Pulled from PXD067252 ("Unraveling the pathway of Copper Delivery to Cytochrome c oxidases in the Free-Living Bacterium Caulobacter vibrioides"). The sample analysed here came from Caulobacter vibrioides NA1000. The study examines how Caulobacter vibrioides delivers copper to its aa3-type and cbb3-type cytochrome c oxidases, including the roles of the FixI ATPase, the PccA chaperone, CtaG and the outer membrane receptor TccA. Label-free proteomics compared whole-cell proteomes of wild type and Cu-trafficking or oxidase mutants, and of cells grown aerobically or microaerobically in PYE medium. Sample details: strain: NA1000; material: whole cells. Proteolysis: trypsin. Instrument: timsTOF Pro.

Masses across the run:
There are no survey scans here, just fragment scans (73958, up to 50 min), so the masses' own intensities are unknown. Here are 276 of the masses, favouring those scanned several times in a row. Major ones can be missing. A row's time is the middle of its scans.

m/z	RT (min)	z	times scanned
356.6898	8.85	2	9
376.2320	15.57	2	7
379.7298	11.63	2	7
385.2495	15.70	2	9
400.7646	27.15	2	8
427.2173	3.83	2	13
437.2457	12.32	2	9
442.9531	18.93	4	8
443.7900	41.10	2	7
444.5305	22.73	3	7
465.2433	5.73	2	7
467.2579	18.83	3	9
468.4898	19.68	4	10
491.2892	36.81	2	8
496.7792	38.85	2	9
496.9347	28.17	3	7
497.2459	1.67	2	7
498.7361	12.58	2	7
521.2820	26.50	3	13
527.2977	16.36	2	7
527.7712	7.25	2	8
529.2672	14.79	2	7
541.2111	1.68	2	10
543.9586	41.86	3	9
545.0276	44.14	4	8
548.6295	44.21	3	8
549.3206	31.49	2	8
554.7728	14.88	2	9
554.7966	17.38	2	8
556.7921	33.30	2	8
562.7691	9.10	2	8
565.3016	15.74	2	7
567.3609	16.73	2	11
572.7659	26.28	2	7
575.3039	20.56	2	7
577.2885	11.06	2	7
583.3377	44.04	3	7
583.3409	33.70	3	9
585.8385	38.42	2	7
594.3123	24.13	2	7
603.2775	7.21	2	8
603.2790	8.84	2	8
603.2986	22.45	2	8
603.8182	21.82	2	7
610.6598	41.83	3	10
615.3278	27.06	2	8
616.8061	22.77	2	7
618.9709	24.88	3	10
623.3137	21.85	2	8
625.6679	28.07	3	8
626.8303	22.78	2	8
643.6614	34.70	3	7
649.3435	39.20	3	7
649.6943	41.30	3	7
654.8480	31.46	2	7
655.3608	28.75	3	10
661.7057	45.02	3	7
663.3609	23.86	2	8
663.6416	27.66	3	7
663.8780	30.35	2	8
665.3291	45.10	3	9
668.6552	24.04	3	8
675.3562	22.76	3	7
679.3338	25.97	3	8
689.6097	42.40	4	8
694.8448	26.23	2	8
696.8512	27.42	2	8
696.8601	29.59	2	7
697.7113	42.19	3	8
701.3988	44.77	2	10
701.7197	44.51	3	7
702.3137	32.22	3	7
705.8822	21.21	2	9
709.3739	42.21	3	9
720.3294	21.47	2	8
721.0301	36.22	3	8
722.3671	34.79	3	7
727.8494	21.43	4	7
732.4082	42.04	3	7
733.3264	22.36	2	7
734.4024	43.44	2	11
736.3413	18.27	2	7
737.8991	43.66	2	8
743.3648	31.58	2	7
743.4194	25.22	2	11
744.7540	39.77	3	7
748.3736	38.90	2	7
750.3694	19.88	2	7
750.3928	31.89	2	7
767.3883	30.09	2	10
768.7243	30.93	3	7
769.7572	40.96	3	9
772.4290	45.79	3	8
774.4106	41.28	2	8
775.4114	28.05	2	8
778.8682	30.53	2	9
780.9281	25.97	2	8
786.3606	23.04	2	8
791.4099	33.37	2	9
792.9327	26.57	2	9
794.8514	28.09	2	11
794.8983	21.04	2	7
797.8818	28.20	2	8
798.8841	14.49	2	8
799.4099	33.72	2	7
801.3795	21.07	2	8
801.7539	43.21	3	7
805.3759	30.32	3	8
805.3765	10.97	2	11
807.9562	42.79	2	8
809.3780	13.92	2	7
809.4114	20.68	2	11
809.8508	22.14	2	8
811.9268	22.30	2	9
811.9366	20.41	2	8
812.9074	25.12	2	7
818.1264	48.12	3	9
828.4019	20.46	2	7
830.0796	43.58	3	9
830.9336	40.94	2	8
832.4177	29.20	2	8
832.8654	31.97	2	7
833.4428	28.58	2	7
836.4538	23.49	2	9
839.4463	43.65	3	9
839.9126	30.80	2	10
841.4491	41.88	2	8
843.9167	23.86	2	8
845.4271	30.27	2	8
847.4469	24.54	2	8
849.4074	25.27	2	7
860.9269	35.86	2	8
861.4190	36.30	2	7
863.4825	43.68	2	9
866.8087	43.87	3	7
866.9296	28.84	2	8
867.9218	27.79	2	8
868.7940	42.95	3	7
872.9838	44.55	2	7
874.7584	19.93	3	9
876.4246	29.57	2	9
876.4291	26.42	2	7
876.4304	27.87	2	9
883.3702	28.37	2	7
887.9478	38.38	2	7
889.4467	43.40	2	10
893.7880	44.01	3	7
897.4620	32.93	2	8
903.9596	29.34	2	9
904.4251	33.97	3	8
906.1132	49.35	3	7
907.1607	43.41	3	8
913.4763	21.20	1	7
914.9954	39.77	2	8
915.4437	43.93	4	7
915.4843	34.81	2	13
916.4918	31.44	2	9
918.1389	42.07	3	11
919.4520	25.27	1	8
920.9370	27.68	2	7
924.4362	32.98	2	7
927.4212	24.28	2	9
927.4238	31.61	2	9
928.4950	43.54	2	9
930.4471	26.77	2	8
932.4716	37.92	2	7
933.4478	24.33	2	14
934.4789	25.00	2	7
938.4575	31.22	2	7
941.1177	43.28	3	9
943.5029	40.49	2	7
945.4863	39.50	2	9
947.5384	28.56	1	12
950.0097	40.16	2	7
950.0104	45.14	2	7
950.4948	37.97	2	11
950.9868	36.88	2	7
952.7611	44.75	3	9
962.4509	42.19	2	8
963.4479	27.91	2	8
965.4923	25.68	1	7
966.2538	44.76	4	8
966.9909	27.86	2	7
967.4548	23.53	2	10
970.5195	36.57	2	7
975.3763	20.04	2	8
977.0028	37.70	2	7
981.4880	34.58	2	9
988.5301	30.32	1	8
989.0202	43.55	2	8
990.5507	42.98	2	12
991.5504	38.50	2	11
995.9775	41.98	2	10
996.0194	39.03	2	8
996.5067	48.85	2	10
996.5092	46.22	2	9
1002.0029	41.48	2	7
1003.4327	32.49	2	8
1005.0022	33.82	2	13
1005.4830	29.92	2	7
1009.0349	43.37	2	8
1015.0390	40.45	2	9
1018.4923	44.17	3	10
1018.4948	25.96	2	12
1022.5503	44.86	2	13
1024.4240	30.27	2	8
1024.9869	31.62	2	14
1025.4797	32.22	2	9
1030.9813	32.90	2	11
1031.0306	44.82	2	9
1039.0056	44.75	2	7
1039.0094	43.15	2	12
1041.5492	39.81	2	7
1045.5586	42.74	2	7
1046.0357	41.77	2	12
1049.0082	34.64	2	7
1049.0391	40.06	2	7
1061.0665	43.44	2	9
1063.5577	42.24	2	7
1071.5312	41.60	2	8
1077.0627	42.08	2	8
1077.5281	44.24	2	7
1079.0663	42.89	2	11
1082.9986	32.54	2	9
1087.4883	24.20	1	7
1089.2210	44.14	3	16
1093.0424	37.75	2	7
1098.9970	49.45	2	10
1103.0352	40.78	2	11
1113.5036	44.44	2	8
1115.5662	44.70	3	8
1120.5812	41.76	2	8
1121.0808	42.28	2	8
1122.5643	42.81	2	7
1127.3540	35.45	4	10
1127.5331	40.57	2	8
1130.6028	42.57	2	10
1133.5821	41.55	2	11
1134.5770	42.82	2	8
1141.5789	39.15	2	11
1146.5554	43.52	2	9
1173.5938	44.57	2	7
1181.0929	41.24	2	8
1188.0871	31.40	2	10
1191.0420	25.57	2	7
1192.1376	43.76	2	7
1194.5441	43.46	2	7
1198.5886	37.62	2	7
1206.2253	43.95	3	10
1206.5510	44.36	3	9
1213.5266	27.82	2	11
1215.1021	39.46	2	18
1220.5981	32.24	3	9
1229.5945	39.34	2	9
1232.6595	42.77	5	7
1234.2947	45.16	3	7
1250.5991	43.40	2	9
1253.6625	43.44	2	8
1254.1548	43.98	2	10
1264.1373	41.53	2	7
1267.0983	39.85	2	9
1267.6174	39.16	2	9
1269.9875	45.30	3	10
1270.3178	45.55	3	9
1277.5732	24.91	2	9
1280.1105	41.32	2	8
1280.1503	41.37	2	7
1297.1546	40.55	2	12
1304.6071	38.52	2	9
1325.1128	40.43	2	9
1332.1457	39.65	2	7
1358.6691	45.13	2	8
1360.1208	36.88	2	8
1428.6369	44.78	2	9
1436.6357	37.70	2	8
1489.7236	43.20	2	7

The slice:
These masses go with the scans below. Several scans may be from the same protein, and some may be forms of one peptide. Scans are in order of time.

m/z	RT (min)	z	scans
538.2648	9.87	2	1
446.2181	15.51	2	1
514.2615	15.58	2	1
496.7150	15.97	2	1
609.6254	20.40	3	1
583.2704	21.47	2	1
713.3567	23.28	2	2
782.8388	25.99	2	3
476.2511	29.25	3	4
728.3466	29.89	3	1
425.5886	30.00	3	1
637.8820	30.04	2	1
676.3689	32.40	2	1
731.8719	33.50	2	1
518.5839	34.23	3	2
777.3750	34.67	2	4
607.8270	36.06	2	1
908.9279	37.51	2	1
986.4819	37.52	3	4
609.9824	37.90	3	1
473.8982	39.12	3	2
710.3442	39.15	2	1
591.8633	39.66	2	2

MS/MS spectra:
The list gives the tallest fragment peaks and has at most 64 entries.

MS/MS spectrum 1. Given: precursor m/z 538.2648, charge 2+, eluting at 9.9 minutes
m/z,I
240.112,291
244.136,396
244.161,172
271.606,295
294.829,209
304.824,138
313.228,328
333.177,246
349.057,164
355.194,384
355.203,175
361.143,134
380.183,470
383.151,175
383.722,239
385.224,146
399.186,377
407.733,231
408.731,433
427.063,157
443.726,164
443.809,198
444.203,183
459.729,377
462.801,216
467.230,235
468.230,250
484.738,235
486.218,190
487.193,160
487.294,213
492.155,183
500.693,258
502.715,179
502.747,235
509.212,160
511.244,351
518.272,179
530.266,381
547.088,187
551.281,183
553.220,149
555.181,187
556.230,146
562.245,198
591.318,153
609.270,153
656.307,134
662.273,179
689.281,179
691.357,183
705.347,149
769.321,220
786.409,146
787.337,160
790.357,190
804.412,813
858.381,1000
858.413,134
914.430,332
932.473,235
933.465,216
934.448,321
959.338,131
What each peak is: y3 +DAK at 333.177, y6 +DKE at 705.347, y7 +V at 804.412, y8 +Q[Deamidated] at 933.465, y8²⁺ at 467.230, y9²⁺ +A at 502.747, b5 at 486.218, b8 +KED at 858.381, y4-H2O at 444.203, y7-H2O at 786.409
Top candidate: AAQ[Deamidated]VDKEDAK
Reliability: confident
Protein: Ribosome-binding ATPase YchF (ychF, A0A0H3C709)

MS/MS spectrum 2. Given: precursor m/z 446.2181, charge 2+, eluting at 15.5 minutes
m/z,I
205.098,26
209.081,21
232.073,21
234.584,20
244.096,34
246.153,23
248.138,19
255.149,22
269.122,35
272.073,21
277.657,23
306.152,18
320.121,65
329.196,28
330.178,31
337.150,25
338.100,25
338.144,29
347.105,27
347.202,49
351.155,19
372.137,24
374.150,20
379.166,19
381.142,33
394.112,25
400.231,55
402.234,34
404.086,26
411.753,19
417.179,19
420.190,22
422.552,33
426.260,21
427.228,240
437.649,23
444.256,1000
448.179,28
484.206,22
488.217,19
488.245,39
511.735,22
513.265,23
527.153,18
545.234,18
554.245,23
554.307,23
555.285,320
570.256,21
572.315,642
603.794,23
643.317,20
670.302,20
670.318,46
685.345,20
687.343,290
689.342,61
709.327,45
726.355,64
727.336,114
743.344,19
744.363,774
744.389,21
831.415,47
What each peak is: y2 +AR at 246.153, y3 +T at 347.202, y4 +P at 444.256, y5 +Q at 572.315, y6 +D at 687.343, y7 +G at 744.363, b2 +FG at 205.098, b3 +D at 320.121, b4 +Q at 448.179, b5 +P at 545.234, y3-H2O at 329.196, y3-NH3 at 330.178, y4-NH3 at 427.228, y5-H2O at 554.307, y5-NH3 at 555.285, y5-H2O²⁺ at 277.657, y6-NH3 at 670.318, y7-H2O at 726.355, y7-NH3 at 727.336, a4 at 420.190
Top candidate: FGDQPTAR
Reliability: confident
Protein: Phosphoenolpyruvate carboxylase (ppc, Q9A871)

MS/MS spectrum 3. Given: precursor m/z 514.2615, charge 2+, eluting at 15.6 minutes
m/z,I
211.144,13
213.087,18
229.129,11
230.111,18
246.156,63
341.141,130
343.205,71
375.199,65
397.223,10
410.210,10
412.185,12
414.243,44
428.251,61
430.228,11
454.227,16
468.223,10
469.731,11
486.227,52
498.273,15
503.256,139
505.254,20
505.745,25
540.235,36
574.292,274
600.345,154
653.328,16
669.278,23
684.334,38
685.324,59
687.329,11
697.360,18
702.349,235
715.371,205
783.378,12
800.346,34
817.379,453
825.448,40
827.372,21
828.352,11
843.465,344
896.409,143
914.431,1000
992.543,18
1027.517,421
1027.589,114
What each peak is: y2 +AR at 246.156, y3 +E at 375.199, y4 +Q at 503.256, y5 +A at 574.292, y6 +Q at 702.349, y7 +D at 817.379, y8 +P at 914.431, b2 +LP at 211.144, b4 +DQ at 454.227, b6 +AQ at 653.328, y2-NH3 at 229.129, y4-NH3 at 486.227, y6-H2O at 684.334, y6-NH3 at 685.324, y7-NH3 at 800.346, y8-H2O at 896.409, precursor-H2O²⁺ at 505.254, precursor-NH3²⁺ at 505.745, precursor at 1027.517, internal PD at 213.087, internal PDQA at 412.185, internal PDQAQE at 669.278
Top candidate: LPDQAQEAR
Reliability: confident
Protein: Cytochrome c-type biogenesis protein (CCNA_02847, A0A0H3CAV2)
Probably co-isolated: AIKDSVAPAR, 2+, precursor 514.30. Ions: y4 at 414.243, b4 at 428.251, y6 at 600.345, y7 at 715.371, y8 at 843.465

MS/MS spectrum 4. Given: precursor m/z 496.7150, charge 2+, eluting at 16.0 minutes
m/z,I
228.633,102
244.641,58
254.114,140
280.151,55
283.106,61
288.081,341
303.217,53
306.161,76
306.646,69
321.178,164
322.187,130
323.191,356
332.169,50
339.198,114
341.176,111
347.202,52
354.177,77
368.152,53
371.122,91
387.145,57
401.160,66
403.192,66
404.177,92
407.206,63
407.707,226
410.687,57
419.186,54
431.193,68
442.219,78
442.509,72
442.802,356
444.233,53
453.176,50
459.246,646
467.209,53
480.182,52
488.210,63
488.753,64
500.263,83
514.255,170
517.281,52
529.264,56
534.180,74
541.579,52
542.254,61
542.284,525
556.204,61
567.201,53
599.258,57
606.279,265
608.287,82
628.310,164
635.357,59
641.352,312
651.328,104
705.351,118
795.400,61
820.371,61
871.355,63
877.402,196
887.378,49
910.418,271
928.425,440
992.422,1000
What each peak is: y2 +FR at 322.187, y3 +H at 459.246, y4 +M[Oxidation] at 606.279, y5 +V at 705.351, y6 +D at 820.371, y6²⁺ at 410.687, y7 +G at 877.402, b3 +DGD at 288.081, b4 +V at 387.145, b5 +M[Oxidation] at 534.180, y3-NH3 at 442.219, y4-CH4SO at 542.284, y5-CH4SO at 641.352, precursor-NH3²⁺ at 488.210, precursor at 992.422
Top candidate: DGDVM[Oxidation]HFR
Reliability: confident
Protein: Ribosome-binding ATPase YchF (ychF, A0A0H3C709)

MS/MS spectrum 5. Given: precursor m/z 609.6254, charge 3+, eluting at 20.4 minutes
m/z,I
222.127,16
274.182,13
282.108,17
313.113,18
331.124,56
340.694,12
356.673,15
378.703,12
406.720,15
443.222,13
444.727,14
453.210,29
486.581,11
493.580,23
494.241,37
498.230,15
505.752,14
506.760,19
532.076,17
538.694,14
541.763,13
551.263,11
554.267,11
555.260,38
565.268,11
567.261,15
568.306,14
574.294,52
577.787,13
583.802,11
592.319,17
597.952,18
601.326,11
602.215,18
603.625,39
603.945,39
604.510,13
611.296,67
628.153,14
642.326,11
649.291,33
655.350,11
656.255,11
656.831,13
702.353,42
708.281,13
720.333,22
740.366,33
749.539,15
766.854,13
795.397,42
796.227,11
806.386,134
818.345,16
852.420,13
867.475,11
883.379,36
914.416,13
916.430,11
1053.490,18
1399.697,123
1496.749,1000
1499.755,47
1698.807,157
Against scan 3, this peptide measures about 799.35 Da heavier. The peaks in common include scan 3's y5, y6 and y8.
What each peak is: y5 at 574.294, y6 +Q at 702.353, y8 +PD at 914.416, y10²⁺ +RL at 592.319, y11²⁺ +E at 656.831, y12 +S at 1399.697, y13 +P at 1496.749, y14²⁺ +D at 806.386, y15 +S at 1698.807, b4 at 331.124, b10²⁺ at 505.752, y10-NH3²⁺ at 583.802, y13-NH3²⁺ at 740.366, b4-H2O at 313.113, b11-H2O²⁺ at 554.267, precursor-H2O³⁺ at 603.625, precursor-NH3³⁺ at 603.945
Top candidate: GASDPSERLPDQAQEAR
Reliability: confident
Protein: Cytochrome c-type biogenesis protein (CCNA_02847, A0A0H3CAV2)

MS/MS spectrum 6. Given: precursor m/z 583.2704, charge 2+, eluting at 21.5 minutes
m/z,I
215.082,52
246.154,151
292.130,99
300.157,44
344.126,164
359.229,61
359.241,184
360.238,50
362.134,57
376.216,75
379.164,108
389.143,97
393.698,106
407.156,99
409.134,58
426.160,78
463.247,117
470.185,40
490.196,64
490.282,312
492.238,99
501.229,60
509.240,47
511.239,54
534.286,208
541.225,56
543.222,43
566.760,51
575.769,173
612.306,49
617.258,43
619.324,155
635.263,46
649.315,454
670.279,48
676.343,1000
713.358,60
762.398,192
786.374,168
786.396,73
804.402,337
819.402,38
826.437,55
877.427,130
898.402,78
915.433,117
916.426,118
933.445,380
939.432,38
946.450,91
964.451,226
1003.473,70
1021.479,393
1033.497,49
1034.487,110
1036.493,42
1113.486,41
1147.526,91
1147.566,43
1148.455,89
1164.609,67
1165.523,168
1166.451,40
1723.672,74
What each peak is: y2 +AR at 246.154, y3 +I at 359.241, y4 +M at 490.282, y5 +E at 619.324, y6 +G at 676.343, y7 +Q at 804.402, y8 +E at 933.445, y9 +T at 1034.487, b3 +MTE at 362.134, b4 +Q at 490.196, y7-H2O at 786.396, y7-H2O²⁺ at 393.698, y8-H2O at 915.433, y8-NH3 at 916.426, y9-NH3²⁺ at 509.240, b2-H2O at 215.082, b3-H2O at 344.126
Top candidate: MTEQGEMIAR
Reliability: confident
Protein: Phosphoenolpyruvate carboxylase (ppc, Q9A871)

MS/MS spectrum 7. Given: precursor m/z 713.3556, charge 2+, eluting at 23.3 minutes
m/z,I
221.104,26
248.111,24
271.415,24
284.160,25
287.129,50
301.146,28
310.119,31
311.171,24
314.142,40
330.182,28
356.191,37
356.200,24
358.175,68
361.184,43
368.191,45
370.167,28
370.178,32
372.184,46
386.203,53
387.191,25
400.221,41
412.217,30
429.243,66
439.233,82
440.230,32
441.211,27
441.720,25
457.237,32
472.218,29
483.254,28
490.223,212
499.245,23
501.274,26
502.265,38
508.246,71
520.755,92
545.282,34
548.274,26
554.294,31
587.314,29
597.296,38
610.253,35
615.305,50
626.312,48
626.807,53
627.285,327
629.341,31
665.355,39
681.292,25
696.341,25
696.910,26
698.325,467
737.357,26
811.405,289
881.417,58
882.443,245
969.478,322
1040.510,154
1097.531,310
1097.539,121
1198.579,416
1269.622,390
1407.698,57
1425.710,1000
What each peak is: y3 +ADR at 361.184, y4 +E at 490.223, y5 +H at 627.285, y6 +A at 698.325, y7 +L at 811.405, y8 +A at 882.443, y8²⁺ at 441.720, y9 +S at 969.478, y10 +A at 1040.510, y10²⁺ at 520.755, y11 +G at 1097.531, y12 +T at 1198.579, y13 +A at 1269.622, b5 at 386.203, b6 +A at 457.237, b8 +SA at 615.305, b14²⁺ at 626.312, y4-H2O at 472.218, y5-NH3 at 610.253, y6-NH3 at 681.292, y13-NH3²⁺ at 626.807, b4-H2O at 311.171, b5-H2O at 368.191, b6-H2O at 439.233, b8-H2O at 597.296, a6 at 429.243, a8 at 587.314, precursor at 1425.710
Top candidate: GVATGASALAHEADR
Reliability: confident
Protein: Phosphoenolpyruvate carboxylase (ppc, Q9A871)

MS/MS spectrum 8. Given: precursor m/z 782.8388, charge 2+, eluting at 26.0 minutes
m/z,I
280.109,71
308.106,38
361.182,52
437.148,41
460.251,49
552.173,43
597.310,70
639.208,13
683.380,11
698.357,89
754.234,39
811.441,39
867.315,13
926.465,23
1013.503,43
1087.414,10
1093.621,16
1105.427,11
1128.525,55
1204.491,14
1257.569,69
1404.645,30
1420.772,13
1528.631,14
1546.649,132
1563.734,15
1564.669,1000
What each peak is: y3 +EGR at 361.182, y4 +V at 460.251, y5 +H at 597.310, y6 +T at 698.357, y7 +I at 811.441, y8 +D at 926.465, y9 +S at 1013.503, y10 +D at 1128.525, y11 +E at 1257.569, y12 +F at 1404.645, b2 +C[Carbamidomethyl]F at 308.106, b3 +E at 437.148, b4 +D at 552.173, b5 +S at 639.208, b6 +D at 754.234, b7 +I at 867.315, b9 +TH at 1105.427, b10 +V at 1204.491, b9-H2O at 1087.414, a2 at 280.109, precursor at 1564.669
Top candidate: C[Carbamidomethyl]FEDSDITHVEGR
Reliability: confident
Protein: Ribosome-binding ATPase YchF (ychF, A0A0H3C709)

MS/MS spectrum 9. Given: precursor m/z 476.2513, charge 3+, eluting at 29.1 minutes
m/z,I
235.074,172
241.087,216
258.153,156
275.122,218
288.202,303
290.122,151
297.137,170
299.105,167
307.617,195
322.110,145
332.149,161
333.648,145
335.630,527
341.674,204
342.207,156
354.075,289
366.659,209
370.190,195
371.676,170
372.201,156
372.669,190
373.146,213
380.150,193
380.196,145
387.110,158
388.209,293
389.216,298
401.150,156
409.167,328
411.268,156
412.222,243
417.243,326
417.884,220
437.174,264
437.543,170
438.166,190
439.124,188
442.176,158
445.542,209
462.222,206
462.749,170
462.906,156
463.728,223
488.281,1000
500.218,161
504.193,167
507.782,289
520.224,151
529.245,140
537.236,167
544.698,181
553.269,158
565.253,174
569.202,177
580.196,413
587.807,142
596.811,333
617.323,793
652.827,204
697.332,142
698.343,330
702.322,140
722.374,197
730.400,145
What each peak is: y2 +IR at 288.202, y3 +E at 417.243, y4 +A at 488.281, y5 +E at 617.323, y6 +L at 730.400, b2 +HH at 275.122, b3 +L at 388.209, b6 +PPD at 697.332, y8-H2O²⁺ at 462.749
Top candidate: HHLPPDLEAEIR
Reliability: confident
Protein: Phosphoenolpyruvate carboxylase (ppc, Q9A871)

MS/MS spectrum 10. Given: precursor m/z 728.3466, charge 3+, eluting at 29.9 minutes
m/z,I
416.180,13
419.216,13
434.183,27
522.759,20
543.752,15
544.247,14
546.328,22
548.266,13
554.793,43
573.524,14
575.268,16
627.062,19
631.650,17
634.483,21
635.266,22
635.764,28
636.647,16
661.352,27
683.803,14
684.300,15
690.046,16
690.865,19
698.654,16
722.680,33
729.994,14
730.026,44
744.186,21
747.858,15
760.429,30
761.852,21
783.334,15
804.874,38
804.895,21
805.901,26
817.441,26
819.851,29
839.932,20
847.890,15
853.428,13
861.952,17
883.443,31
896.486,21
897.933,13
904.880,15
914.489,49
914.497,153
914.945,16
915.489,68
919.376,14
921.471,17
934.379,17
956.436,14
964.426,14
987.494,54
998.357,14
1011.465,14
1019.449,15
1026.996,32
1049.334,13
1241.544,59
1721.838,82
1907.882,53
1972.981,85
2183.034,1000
What each peak is: y5 at 546.328, y6 +N[Deamidated] at 661.352, y7 +V at 760.429, y8 +G at 817.441, y9 +P at 914.497, y11²⁺ +GH at 554.793, y14²⁺ +DRD at 747.858, y16²⁺ +GG at 804.895, y17 +L at 1721.838, b5 at 575.268, b12²⁺ at 635.266, b13²⁺ +P at 683.803, b15²⁺ +GV at 761.852, y9-H2O at 896.486, precursor-NH3³⁺ at 722.680, precursor at 2183.034, b12²⁺ iso1 at 635.764, b13²⁺ iso1 at 684.300
Top candidate: MGSWLGGDRDGHPGVN[Deamidated]GQTLK
Reliability: fairly confident
Protein: Phosphoenolpyruvate carboxylase (ppc, Q9A871)

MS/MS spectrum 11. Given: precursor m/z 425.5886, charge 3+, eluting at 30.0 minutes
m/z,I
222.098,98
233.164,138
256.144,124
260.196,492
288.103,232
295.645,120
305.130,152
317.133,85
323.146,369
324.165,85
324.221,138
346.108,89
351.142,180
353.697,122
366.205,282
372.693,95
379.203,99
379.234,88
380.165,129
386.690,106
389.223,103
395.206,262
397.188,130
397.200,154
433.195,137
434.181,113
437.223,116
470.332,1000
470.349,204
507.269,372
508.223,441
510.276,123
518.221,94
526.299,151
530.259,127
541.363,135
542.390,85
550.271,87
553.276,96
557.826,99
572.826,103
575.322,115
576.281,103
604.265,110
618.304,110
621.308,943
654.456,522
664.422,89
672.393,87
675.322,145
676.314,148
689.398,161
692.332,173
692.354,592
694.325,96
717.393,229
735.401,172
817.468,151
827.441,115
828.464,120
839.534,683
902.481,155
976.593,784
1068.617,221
What each peak is: y2 +LK at 260.196, y4 +PL at 470.332, y6 +LA at 654.456, y8 +GQ at 839.534, y9 +H at 976.593, b6 at 621.308, b9 +LAP at 902.481, y11-NH3²⁺ at 572.826, internal GQH at 323.146, internal GQHG at 380.165
Top candidate: IGQHGQLAPLLK
Reliability: confident
Protein: Phosphoenolpyruvate carboxylase (ppc, Q9A871)

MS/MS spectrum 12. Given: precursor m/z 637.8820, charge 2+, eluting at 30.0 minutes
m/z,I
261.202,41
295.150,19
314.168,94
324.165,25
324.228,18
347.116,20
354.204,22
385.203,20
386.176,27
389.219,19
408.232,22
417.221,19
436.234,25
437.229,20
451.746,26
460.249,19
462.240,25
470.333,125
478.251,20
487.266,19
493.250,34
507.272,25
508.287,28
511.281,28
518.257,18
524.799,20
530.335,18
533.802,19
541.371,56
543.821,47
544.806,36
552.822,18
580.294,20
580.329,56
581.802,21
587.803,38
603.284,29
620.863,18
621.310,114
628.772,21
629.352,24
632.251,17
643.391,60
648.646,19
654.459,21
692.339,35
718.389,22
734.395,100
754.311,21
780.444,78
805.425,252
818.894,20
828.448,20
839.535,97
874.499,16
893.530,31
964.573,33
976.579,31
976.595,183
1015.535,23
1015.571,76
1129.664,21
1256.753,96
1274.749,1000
Same neutral mass as scan 11, at another charge and at about the same time. Shared peaks include scan 11's b6, y4, y6, y8 and y9.
What each peak is: y4 at 470.333, y5 +A at 541.371, y6 +L at 654.459, y8 +GQ at 839.535, y9 +H at 976.595, b4 at 436.234, b5 +G at 493.250, b6 +Q at 621.310, b7 +L at 734.395, b8 +A at 805.425, b9²⁺ +P at 451.746, b10 +L at 1015.571, b10²⁺ at 508.287, internal PLL at 324.228
Top candidate: IGQHGQLAPLLK
Reliability: confident
Protein: Phosphoenolpyruvate carboxylase (ppc, Q9A871)

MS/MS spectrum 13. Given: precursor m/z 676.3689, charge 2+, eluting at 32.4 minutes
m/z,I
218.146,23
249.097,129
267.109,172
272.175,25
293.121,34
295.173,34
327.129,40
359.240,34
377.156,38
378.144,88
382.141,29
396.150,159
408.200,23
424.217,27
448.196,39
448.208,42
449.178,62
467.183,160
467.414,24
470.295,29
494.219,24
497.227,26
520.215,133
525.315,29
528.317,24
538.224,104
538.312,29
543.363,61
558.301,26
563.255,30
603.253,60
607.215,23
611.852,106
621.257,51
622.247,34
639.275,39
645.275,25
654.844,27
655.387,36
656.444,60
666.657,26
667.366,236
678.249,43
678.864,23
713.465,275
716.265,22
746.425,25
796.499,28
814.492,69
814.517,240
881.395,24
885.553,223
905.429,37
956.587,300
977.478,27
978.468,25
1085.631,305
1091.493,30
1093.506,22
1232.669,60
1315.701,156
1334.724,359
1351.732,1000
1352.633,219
What each peak is: y3 +AIR at 359.240, y5 +AL at 543.363, y6 +L at 656.444, y7 +G at 713.465, y8 +T at 814.517, y9 +A at 885.553, y10 +A at 956.587, y11 +E at 1085.631, y12²⁺ +H at 611.852, b2 +EH at 267.109, b3 +E at 396.150, b4 +A at 467.183, b5 +A at 538.224, b6 +T at 639.275, y8-H2O at 796.499, b2-H2O at 249.097, b3-H2O at 378.144, b4-H2O at 449.178, b5-H2O at 520.215, b6-H2O at 621.257, precursor-H2O²⁺ at 667.366, precursor at 1351.732
Top candidate: EHEAATGLALAIR
Reliability: confident
Protein: Phosphoenolpyruvate carboxylase (ppc, Q9A871)

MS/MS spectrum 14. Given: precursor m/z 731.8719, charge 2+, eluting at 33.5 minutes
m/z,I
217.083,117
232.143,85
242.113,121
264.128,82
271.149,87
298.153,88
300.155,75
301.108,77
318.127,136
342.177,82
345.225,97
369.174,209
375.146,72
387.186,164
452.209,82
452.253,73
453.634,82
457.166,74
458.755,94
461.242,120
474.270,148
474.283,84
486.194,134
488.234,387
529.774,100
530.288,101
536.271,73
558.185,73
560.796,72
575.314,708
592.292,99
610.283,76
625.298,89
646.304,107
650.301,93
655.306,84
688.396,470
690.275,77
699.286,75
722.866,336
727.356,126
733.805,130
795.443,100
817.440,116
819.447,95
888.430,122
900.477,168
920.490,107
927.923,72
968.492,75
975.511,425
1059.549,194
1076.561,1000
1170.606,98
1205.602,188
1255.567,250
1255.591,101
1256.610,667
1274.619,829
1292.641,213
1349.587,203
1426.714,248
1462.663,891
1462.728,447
What each peak is: y2 +GR at 232.143, y3 +L at 345.225, y4 +E at 474.270, y5 +T at 575.314, y6 +I at 688.396, y7 +E at 817.440, y9 +GT at 975.511, y10 +T at 1076.561, y11 +E at 1205.602, y12 +S at 1292.641, b4 at 387.186, b5 +T at 488.234, b7 +GT at 646.304, b9 +EI at 888.430, y8-H2O at 900.477, y10-H2O²⁺ at 529.774, y12-H2O at 1274.619, b4-H2O at 369.174, precursor-H2O²⁺ at 722.866, internal SE at 217.083, internal ELG at 300.155, internal SET at 318.127
Top candidate: GLSETGTEITELGR
Reliability: confident
Protein: Phosphohydrolase, Icc family (CCNA_01216, A0A0H3C7L2)

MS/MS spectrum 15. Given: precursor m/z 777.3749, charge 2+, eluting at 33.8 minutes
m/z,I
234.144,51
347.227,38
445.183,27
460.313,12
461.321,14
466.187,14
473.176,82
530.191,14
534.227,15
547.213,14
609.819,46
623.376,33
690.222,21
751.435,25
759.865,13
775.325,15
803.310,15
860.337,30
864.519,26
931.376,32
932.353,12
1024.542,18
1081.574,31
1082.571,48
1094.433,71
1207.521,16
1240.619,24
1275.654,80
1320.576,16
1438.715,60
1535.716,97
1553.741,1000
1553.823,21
What each peak is: y2 +SK at 234.144, y3 +I at 347.227, y4 +I at 460.313, y5 +Y at 623.376, y7 +GA at 751.435, y8 +L at 864.519, y9 +C[Carbamidomethyl] at 1024.542, y10 +G at 1081.574, y11²⁺ +H at 609.819, y12 +G at 1275.654, y13 +Y at 1438.715, b4 at 473.176, b5 +G at 530.191, b6 +C[Carbamidomethyl] at 690.222, b7 +L at 803.310, b8 +G at 860.337, b9 +A at 931.376, b9²⁺ at 466.187, b10 +Y at 1094.433, b11 +I at 1207.521, a4 at 445.183, precursor at 1553.741
Top candidate: DYGHGC[Carbamidomethyl]LGAYIISK
Reliability: confident
Protein: Phosphoenolpyruvate carboxylase (ppc, Q9A871)

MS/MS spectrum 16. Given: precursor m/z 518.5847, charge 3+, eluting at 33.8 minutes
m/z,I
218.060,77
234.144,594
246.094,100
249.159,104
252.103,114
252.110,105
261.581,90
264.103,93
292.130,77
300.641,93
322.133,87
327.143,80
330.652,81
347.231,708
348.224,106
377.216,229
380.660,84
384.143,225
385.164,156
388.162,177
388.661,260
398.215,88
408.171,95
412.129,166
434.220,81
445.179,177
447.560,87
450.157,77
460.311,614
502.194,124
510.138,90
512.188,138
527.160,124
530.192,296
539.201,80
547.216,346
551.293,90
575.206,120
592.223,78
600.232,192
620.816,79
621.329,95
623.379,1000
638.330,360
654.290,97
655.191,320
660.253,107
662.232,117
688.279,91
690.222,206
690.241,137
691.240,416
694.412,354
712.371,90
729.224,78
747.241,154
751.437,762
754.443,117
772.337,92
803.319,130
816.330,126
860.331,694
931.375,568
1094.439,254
Same neutral mass as scan 15, at another charge and at about the same time. Shared peaks include scan 15's b8, b9, b10, y2, y3, y4, y5 and y7.
What each peak is: y2 +SK at 234.144, y3 +I at 347.231, y4 +I at 460.311, y5 +Y at 623.379, y6 +A at 694.412, y7 +G at 751.437, y12²⁺ at 638.330, b5 at 530.192, b6 +C[Carbamidomethyl] at 690.222, b7 +L at 803.319, b8 +G at 860.331, b9 +A at 931.375, b10 +Y at 1094.439, b5-H2O at 512.188, a6 at 662.232, internal GC[Carbamidomethyl] at 218.060, internal GHG at 252.110, internal GAY at 292.130
Top candidate: DYGHGC[Carbamidomethyl]LGAYIISK
Reliability: confident
Protein: Phosphoenolpyruvate carboxylase (ppc, Q9A871)

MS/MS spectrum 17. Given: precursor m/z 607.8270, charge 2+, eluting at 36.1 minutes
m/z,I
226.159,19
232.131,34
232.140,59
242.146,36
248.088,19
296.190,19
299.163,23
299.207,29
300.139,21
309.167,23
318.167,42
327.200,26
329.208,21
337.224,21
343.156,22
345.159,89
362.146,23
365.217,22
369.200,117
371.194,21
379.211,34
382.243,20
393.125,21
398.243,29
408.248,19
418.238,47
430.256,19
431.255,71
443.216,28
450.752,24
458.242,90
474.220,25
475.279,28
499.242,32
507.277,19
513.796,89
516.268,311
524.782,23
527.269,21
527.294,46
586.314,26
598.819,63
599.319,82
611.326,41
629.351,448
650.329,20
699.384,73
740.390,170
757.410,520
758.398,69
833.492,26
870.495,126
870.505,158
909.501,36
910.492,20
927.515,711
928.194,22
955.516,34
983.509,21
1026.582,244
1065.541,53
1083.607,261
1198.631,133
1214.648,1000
What each peak is: y2 +GR at 232.140, y3 +H at 369.200, y4 +F at 516.268, y5 +L at 629.351, y6 +Q at 757.410, y6²⁺ at 379.211, y7 +L at 870.495, y8 +G at 927.515, y9 +V at 1026.582, y9²⁺ at 513.796, y10 +G at 1083.607, b4 at 345.159, b5 +L at 458.242, b7 +QL at 699.384, b9 +FH at 983.509, y4-NH3 at 499.242, y6-NH3 at 740.390, y8-NH3 at 910.492, a9 at 955.516, precursor-H2O²⁺ at 598.819, precursor-NH3²⁺ at 599.319, precursor at 1214.648, internal GVGL at 327.200, internal VGLQ at 398.243
Top candidate: MGVGLQLFHGR
Reliability: confident
Protein: Phosphoenolpyruvate carboxylase (ppc, Q9A871)

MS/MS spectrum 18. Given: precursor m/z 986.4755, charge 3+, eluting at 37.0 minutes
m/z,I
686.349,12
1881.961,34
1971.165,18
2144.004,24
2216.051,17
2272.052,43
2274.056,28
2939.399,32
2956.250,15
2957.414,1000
What each peak is: y22 at 2144.004, y24 +GA at 2272.052, b6 at 686.349, b22 at 2216.051, precursor at 2957.414
Top candidate: SWLEGLGAASDHTVSPGNHDALAGVGGPER
Reliability: tentative
Protein: Phosphohydrolase, Icc family (CCNA_01216, A0A0H3C7L2), if the peptide is right

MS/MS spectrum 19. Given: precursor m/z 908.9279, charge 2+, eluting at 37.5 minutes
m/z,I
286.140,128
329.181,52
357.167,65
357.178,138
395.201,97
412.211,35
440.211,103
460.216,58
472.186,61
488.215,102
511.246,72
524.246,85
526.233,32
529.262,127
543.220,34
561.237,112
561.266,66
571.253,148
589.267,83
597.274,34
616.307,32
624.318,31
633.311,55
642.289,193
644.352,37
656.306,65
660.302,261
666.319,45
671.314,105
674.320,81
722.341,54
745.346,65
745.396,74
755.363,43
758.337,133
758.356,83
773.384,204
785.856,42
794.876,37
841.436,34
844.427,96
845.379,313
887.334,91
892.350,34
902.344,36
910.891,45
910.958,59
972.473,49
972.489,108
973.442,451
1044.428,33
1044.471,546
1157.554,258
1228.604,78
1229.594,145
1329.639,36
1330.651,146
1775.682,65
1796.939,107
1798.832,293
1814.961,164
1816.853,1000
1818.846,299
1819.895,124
What each peak is: y3 +GYR at 395.201, y4 +E at 524.246, y5 +F at 671.314, y6 +S at 758.356, y7 +S at 845.379, y8 +Q at 973.442, y9 +A at 1044.471, y10 +L at 1157.554, y11 +A at 1228.604, y12 +T at 1329.639, y15²⁺ +GAM at 794.876, b3 +VEG at 286.140, b4 +A at 357.178, b5 +M at 488.215, b6 +T at 589.267, b7 +A at 660.302, b8 +L at 773.384, b9 +A at 844.427, b10 +Q at 972.489, y13-NH3²⁺ at 722.341, y15-H2O²⁺ at 785.856, b6-H2O at 571.253, b7-H2O at 642.289, b8-H2O at 755.363, a4 at 329.181, a6 at 561.266, a8 at 745.396, precursor at 1816.853
Top candidate: VEGAMTALAQSSFEGYR
Reliability: confident
Protein: Phosphoenolpyruvate carboxylase (ppc, Q9A871)

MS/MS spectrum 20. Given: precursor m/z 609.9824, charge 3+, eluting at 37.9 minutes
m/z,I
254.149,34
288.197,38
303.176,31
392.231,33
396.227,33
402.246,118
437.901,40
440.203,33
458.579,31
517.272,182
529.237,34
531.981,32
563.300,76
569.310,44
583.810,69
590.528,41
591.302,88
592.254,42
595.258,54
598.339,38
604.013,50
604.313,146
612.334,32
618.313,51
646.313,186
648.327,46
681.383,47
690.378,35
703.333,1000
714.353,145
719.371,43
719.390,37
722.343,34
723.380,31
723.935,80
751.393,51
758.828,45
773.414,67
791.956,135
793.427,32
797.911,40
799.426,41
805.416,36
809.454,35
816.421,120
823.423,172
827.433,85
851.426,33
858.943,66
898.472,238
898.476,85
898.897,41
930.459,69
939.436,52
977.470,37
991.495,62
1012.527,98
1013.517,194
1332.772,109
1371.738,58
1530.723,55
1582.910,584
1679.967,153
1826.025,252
What each peak is: y3 +AGR at 303.176, y4 +V at 402.246, y5 +D at 517.272, y6 +E at 646.313, y7 +G at 703.333, y8 +I at 816.421, y9 +N at 930.459, y16²⁺ at 805.416, b7 at 714.353, b8 +L at 827.433, b9 +A at 898.476, b10 +N at 1012.527, b11²⁺ +I at 563.300, precursor-NH3³⁺ at 604.313
Top candidate: AFASHSLLANIGEDVAGR
Reliability: confident
Protein: Phosphoenolpyruvate carboxylase (ppc, Q9A871)

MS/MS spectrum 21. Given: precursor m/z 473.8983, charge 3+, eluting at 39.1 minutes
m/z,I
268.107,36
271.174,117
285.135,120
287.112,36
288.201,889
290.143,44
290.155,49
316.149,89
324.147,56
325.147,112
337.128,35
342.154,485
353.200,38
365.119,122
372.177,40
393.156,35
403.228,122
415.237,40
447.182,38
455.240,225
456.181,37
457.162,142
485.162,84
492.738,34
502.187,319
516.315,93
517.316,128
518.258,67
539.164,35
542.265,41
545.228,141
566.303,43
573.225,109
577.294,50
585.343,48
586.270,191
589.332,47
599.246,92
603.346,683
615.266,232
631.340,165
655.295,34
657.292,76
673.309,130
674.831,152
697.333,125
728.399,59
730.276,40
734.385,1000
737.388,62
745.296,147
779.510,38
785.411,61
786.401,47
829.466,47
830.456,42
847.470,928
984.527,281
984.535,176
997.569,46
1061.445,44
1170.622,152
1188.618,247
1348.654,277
What each peak is: y2 +LR at 288.201, y3 +D at 403.228, y4 +L at 516.315, y5 +S at 603.346, y6 +M at 734.385, y7 +L at 847.470, y8 +H at 984.527, y9²⁺ +F at 566.303, y10 +G at 1188.618, y11 +C[Carbamidomethyl] at 1348.654, y11²⁺ at 674.831, b5 at 573.225, b5²⁺ at 287.112, y2-NH3 at 271.174, y5-H2O at 585.343, y7-H2O at 829.466, y7-NH3 at 830.456, y7-H2O²⁺ at 415.237, y10-H2O at 1170.622, a5 at 545.228, internal FH at 285.135, internal SLD at 316.149, internal GFH at 342.154, internal GFHL at 455.240, internal C[Carbamidomethyl]GFH at 502.187
Top candidate: AC[Carbamidomethyl]GFHLMSLDLR
Reliability: confident
Protein: Phosphoenolpyruvate carboxylase (ppc, Q9A871)

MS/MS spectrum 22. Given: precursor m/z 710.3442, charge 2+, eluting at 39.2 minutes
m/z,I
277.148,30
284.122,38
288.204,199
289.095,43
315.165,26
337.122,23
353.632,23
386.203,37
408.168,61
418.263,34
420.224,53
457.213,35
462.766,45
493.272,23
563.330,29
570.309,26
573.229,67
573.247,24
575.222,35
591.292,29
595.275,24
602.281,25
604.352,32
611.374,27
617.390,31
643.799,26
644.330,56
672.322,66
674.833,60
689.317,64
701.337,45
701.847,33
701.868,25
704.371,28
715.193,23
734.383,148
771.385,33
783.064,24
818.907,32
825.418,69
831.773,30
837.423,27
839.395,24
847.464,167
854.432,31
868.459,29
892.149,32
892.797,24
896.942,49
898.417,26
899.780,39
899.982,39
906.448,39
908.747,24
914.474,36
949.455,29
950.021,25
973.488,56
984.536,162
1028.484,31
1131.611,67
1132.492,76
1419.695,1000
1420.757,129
Same neutral mass as scan 21, in a different charge state and at about the same time. Shared peaks include scan 21's b5, y2, y6, y7, y8 and y11²⁺.
What each peak is: y2 +LR at 288.204, y6 at 734.383, y7 +L at 847.464, y8 +H at 984.536, y9 +F at 1131.611, y11²⁺ +C[Carbamidomethyl]G at 674.833, b3 +AC[Carbamidomethyl]G at 289.095, b5 +FH at 573.229, b10 at 1132.492, y3-NH3 at 386.203, precursor-H2O²⁺ at 701.337, precursor-NH3²⁺ at 701.847, precursor at 1419.695
Top candidate: AC[Carbamidomethyl]GFHLMSLDLR
Reliability: confident
Protein: Phosphoenolpyruvate carboxylase (ppc, Q9A871)

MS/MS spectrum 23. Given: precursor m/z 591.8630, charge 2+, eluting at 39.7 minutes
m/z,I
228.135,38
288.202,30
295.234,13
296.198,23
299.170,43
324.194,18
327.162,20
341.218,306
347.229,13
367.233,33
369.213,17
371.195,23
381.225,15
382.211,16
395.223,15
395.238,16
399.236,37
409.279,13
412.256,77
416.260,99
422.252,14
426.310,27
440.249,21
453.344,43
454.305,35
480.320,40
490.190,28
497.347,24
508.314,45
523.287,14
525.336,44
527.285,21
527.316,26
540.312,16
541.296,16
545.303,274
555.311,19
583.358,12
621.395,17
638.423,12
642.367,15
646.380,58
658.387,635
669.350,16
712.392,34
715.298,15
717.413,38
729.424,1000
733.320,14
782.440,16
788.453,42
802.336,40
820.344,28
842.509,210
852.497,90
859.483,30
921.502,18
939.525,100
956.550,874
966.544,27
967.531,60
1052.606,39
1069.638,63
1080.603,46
What each peak is: y2 +LR at 288.202, y3 +Q at 416.260, y4 +E at 545.303, y5 +L at 658.387, y6 +A at 729.424, y7 +L at 842.509, y8 +N at 956.550, y9 +I at 1069.638, b3 +LIN at 341.218, b4 +L at 454.305, b5 +A at 525.336, b6 +L at 638.423, y3-NH3 at 399.236, y6-NH3 at 712.392, y8-NH3 at 939.525, y9-NH3 at 1052.606, b3-NH3 at 324.194, b5-NH3 at 508.314, b6-NH3 at 621.395, a4 at 426.310, a5 at 497.347, internal IN at 228.135, internal NLA at 299.170, internal INLA at 412.256
Top candidate: LINLALEQLR
Reliability: confident
Protein: Ribosome-binding ATPase YchF (ychF, A0A0H3C709)

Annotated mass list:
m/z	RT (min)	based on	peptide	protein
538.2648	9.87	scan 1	AAQ[Deamidated]VDKEDAK	ychF
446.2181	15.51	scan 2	FGDQPTAR	ppc
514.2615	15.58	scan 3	LPDQAQEAR	Cytochrome c-type biogenesis protein (A0A0H3CAV2)
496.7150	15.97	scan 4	DGDVM[Oxidation]HFR	ychF
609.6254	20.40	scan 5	GASDPSERLPDQAQEAR	Cytochrome c-type biogenesis protein (A0A0H3CAV2)
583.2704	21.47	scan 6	MTEQGEMIAR	ppc
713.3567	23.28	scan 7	GVATGASALAHEADR	ppc
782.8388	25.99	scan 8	C[Carbamidomethyl]FEDSDITHVEGR	ychF
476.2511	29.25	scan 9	HHLPPDLEAEIR	ppc
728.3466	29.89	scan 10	MGSWLGGDRDGHPGVN[Deamidated]GQTLK	ppc
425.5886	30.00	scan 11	IGQHGQLAPLLK	ppc
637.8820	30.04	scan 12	IGQHGQLAPLLK	ppc
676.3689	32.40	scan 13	EHEAATGLALAIR	ppc
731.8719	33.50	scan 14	GLSETGTEITELGR	Phosphohydrolase, Icc family (A0A0H3C7L2)
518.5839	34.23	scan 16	DYGHGC[Carbamidomethyl]LGAYIISK	ppc
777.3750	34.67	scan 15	DYGHGC[Carbamidomethyl]LGAYIISK	ppc
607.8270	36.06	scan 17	MGVGLQLFHGR	ppc
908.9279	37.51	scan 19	VEGAMTALAQSSFEGYR	ppc
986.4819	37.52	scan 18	SWLEGLGAASDHTVSPGNHDALAGVGGPER (uncertain)	Phosphohydrolase, Icc family (A0A0H3C7L2), if the peptide is right
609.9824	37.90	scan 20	AFASHSLLANIGEDVAGR	ppc
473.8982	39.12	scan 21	AC[Carbamidomethyl]GFHLMSLDLR	ppc
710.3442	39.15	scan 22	AC[Carbamidomethyl]GFHLMSLDLR	ppc
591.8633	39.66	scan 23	LINLALEQLR	ychF

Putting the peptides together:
- Scans 1, 4, 8 and 23: 4 peptides of Ribosome-binding ATPase YchF (ychF, A0A0H3C709). These scans cover residues 107-119, 166-175, 182-191 and 356-363 of its 366 residues.
- Scans 2, 6, 7, 9, 10, 11, 12, 13, 15, 16, 17, 19, 20, 21 and 22: 12 peptides of Phosphoenolpyruvate carboxylase (ppc, Q9A871). These scans cover residues 83-100, 176-187, 240-272, 403-414, 486-499, 588-613, 642-651, 653-660, 685-701 and 832-844 of its 909 residues.
- Scans 3 and 5: 2 peptides of Cytochrome c-type biogenesis protein (CCNA_02847, A0A0H3CAV2). These scans cover residues 19-35 of its 150 residues.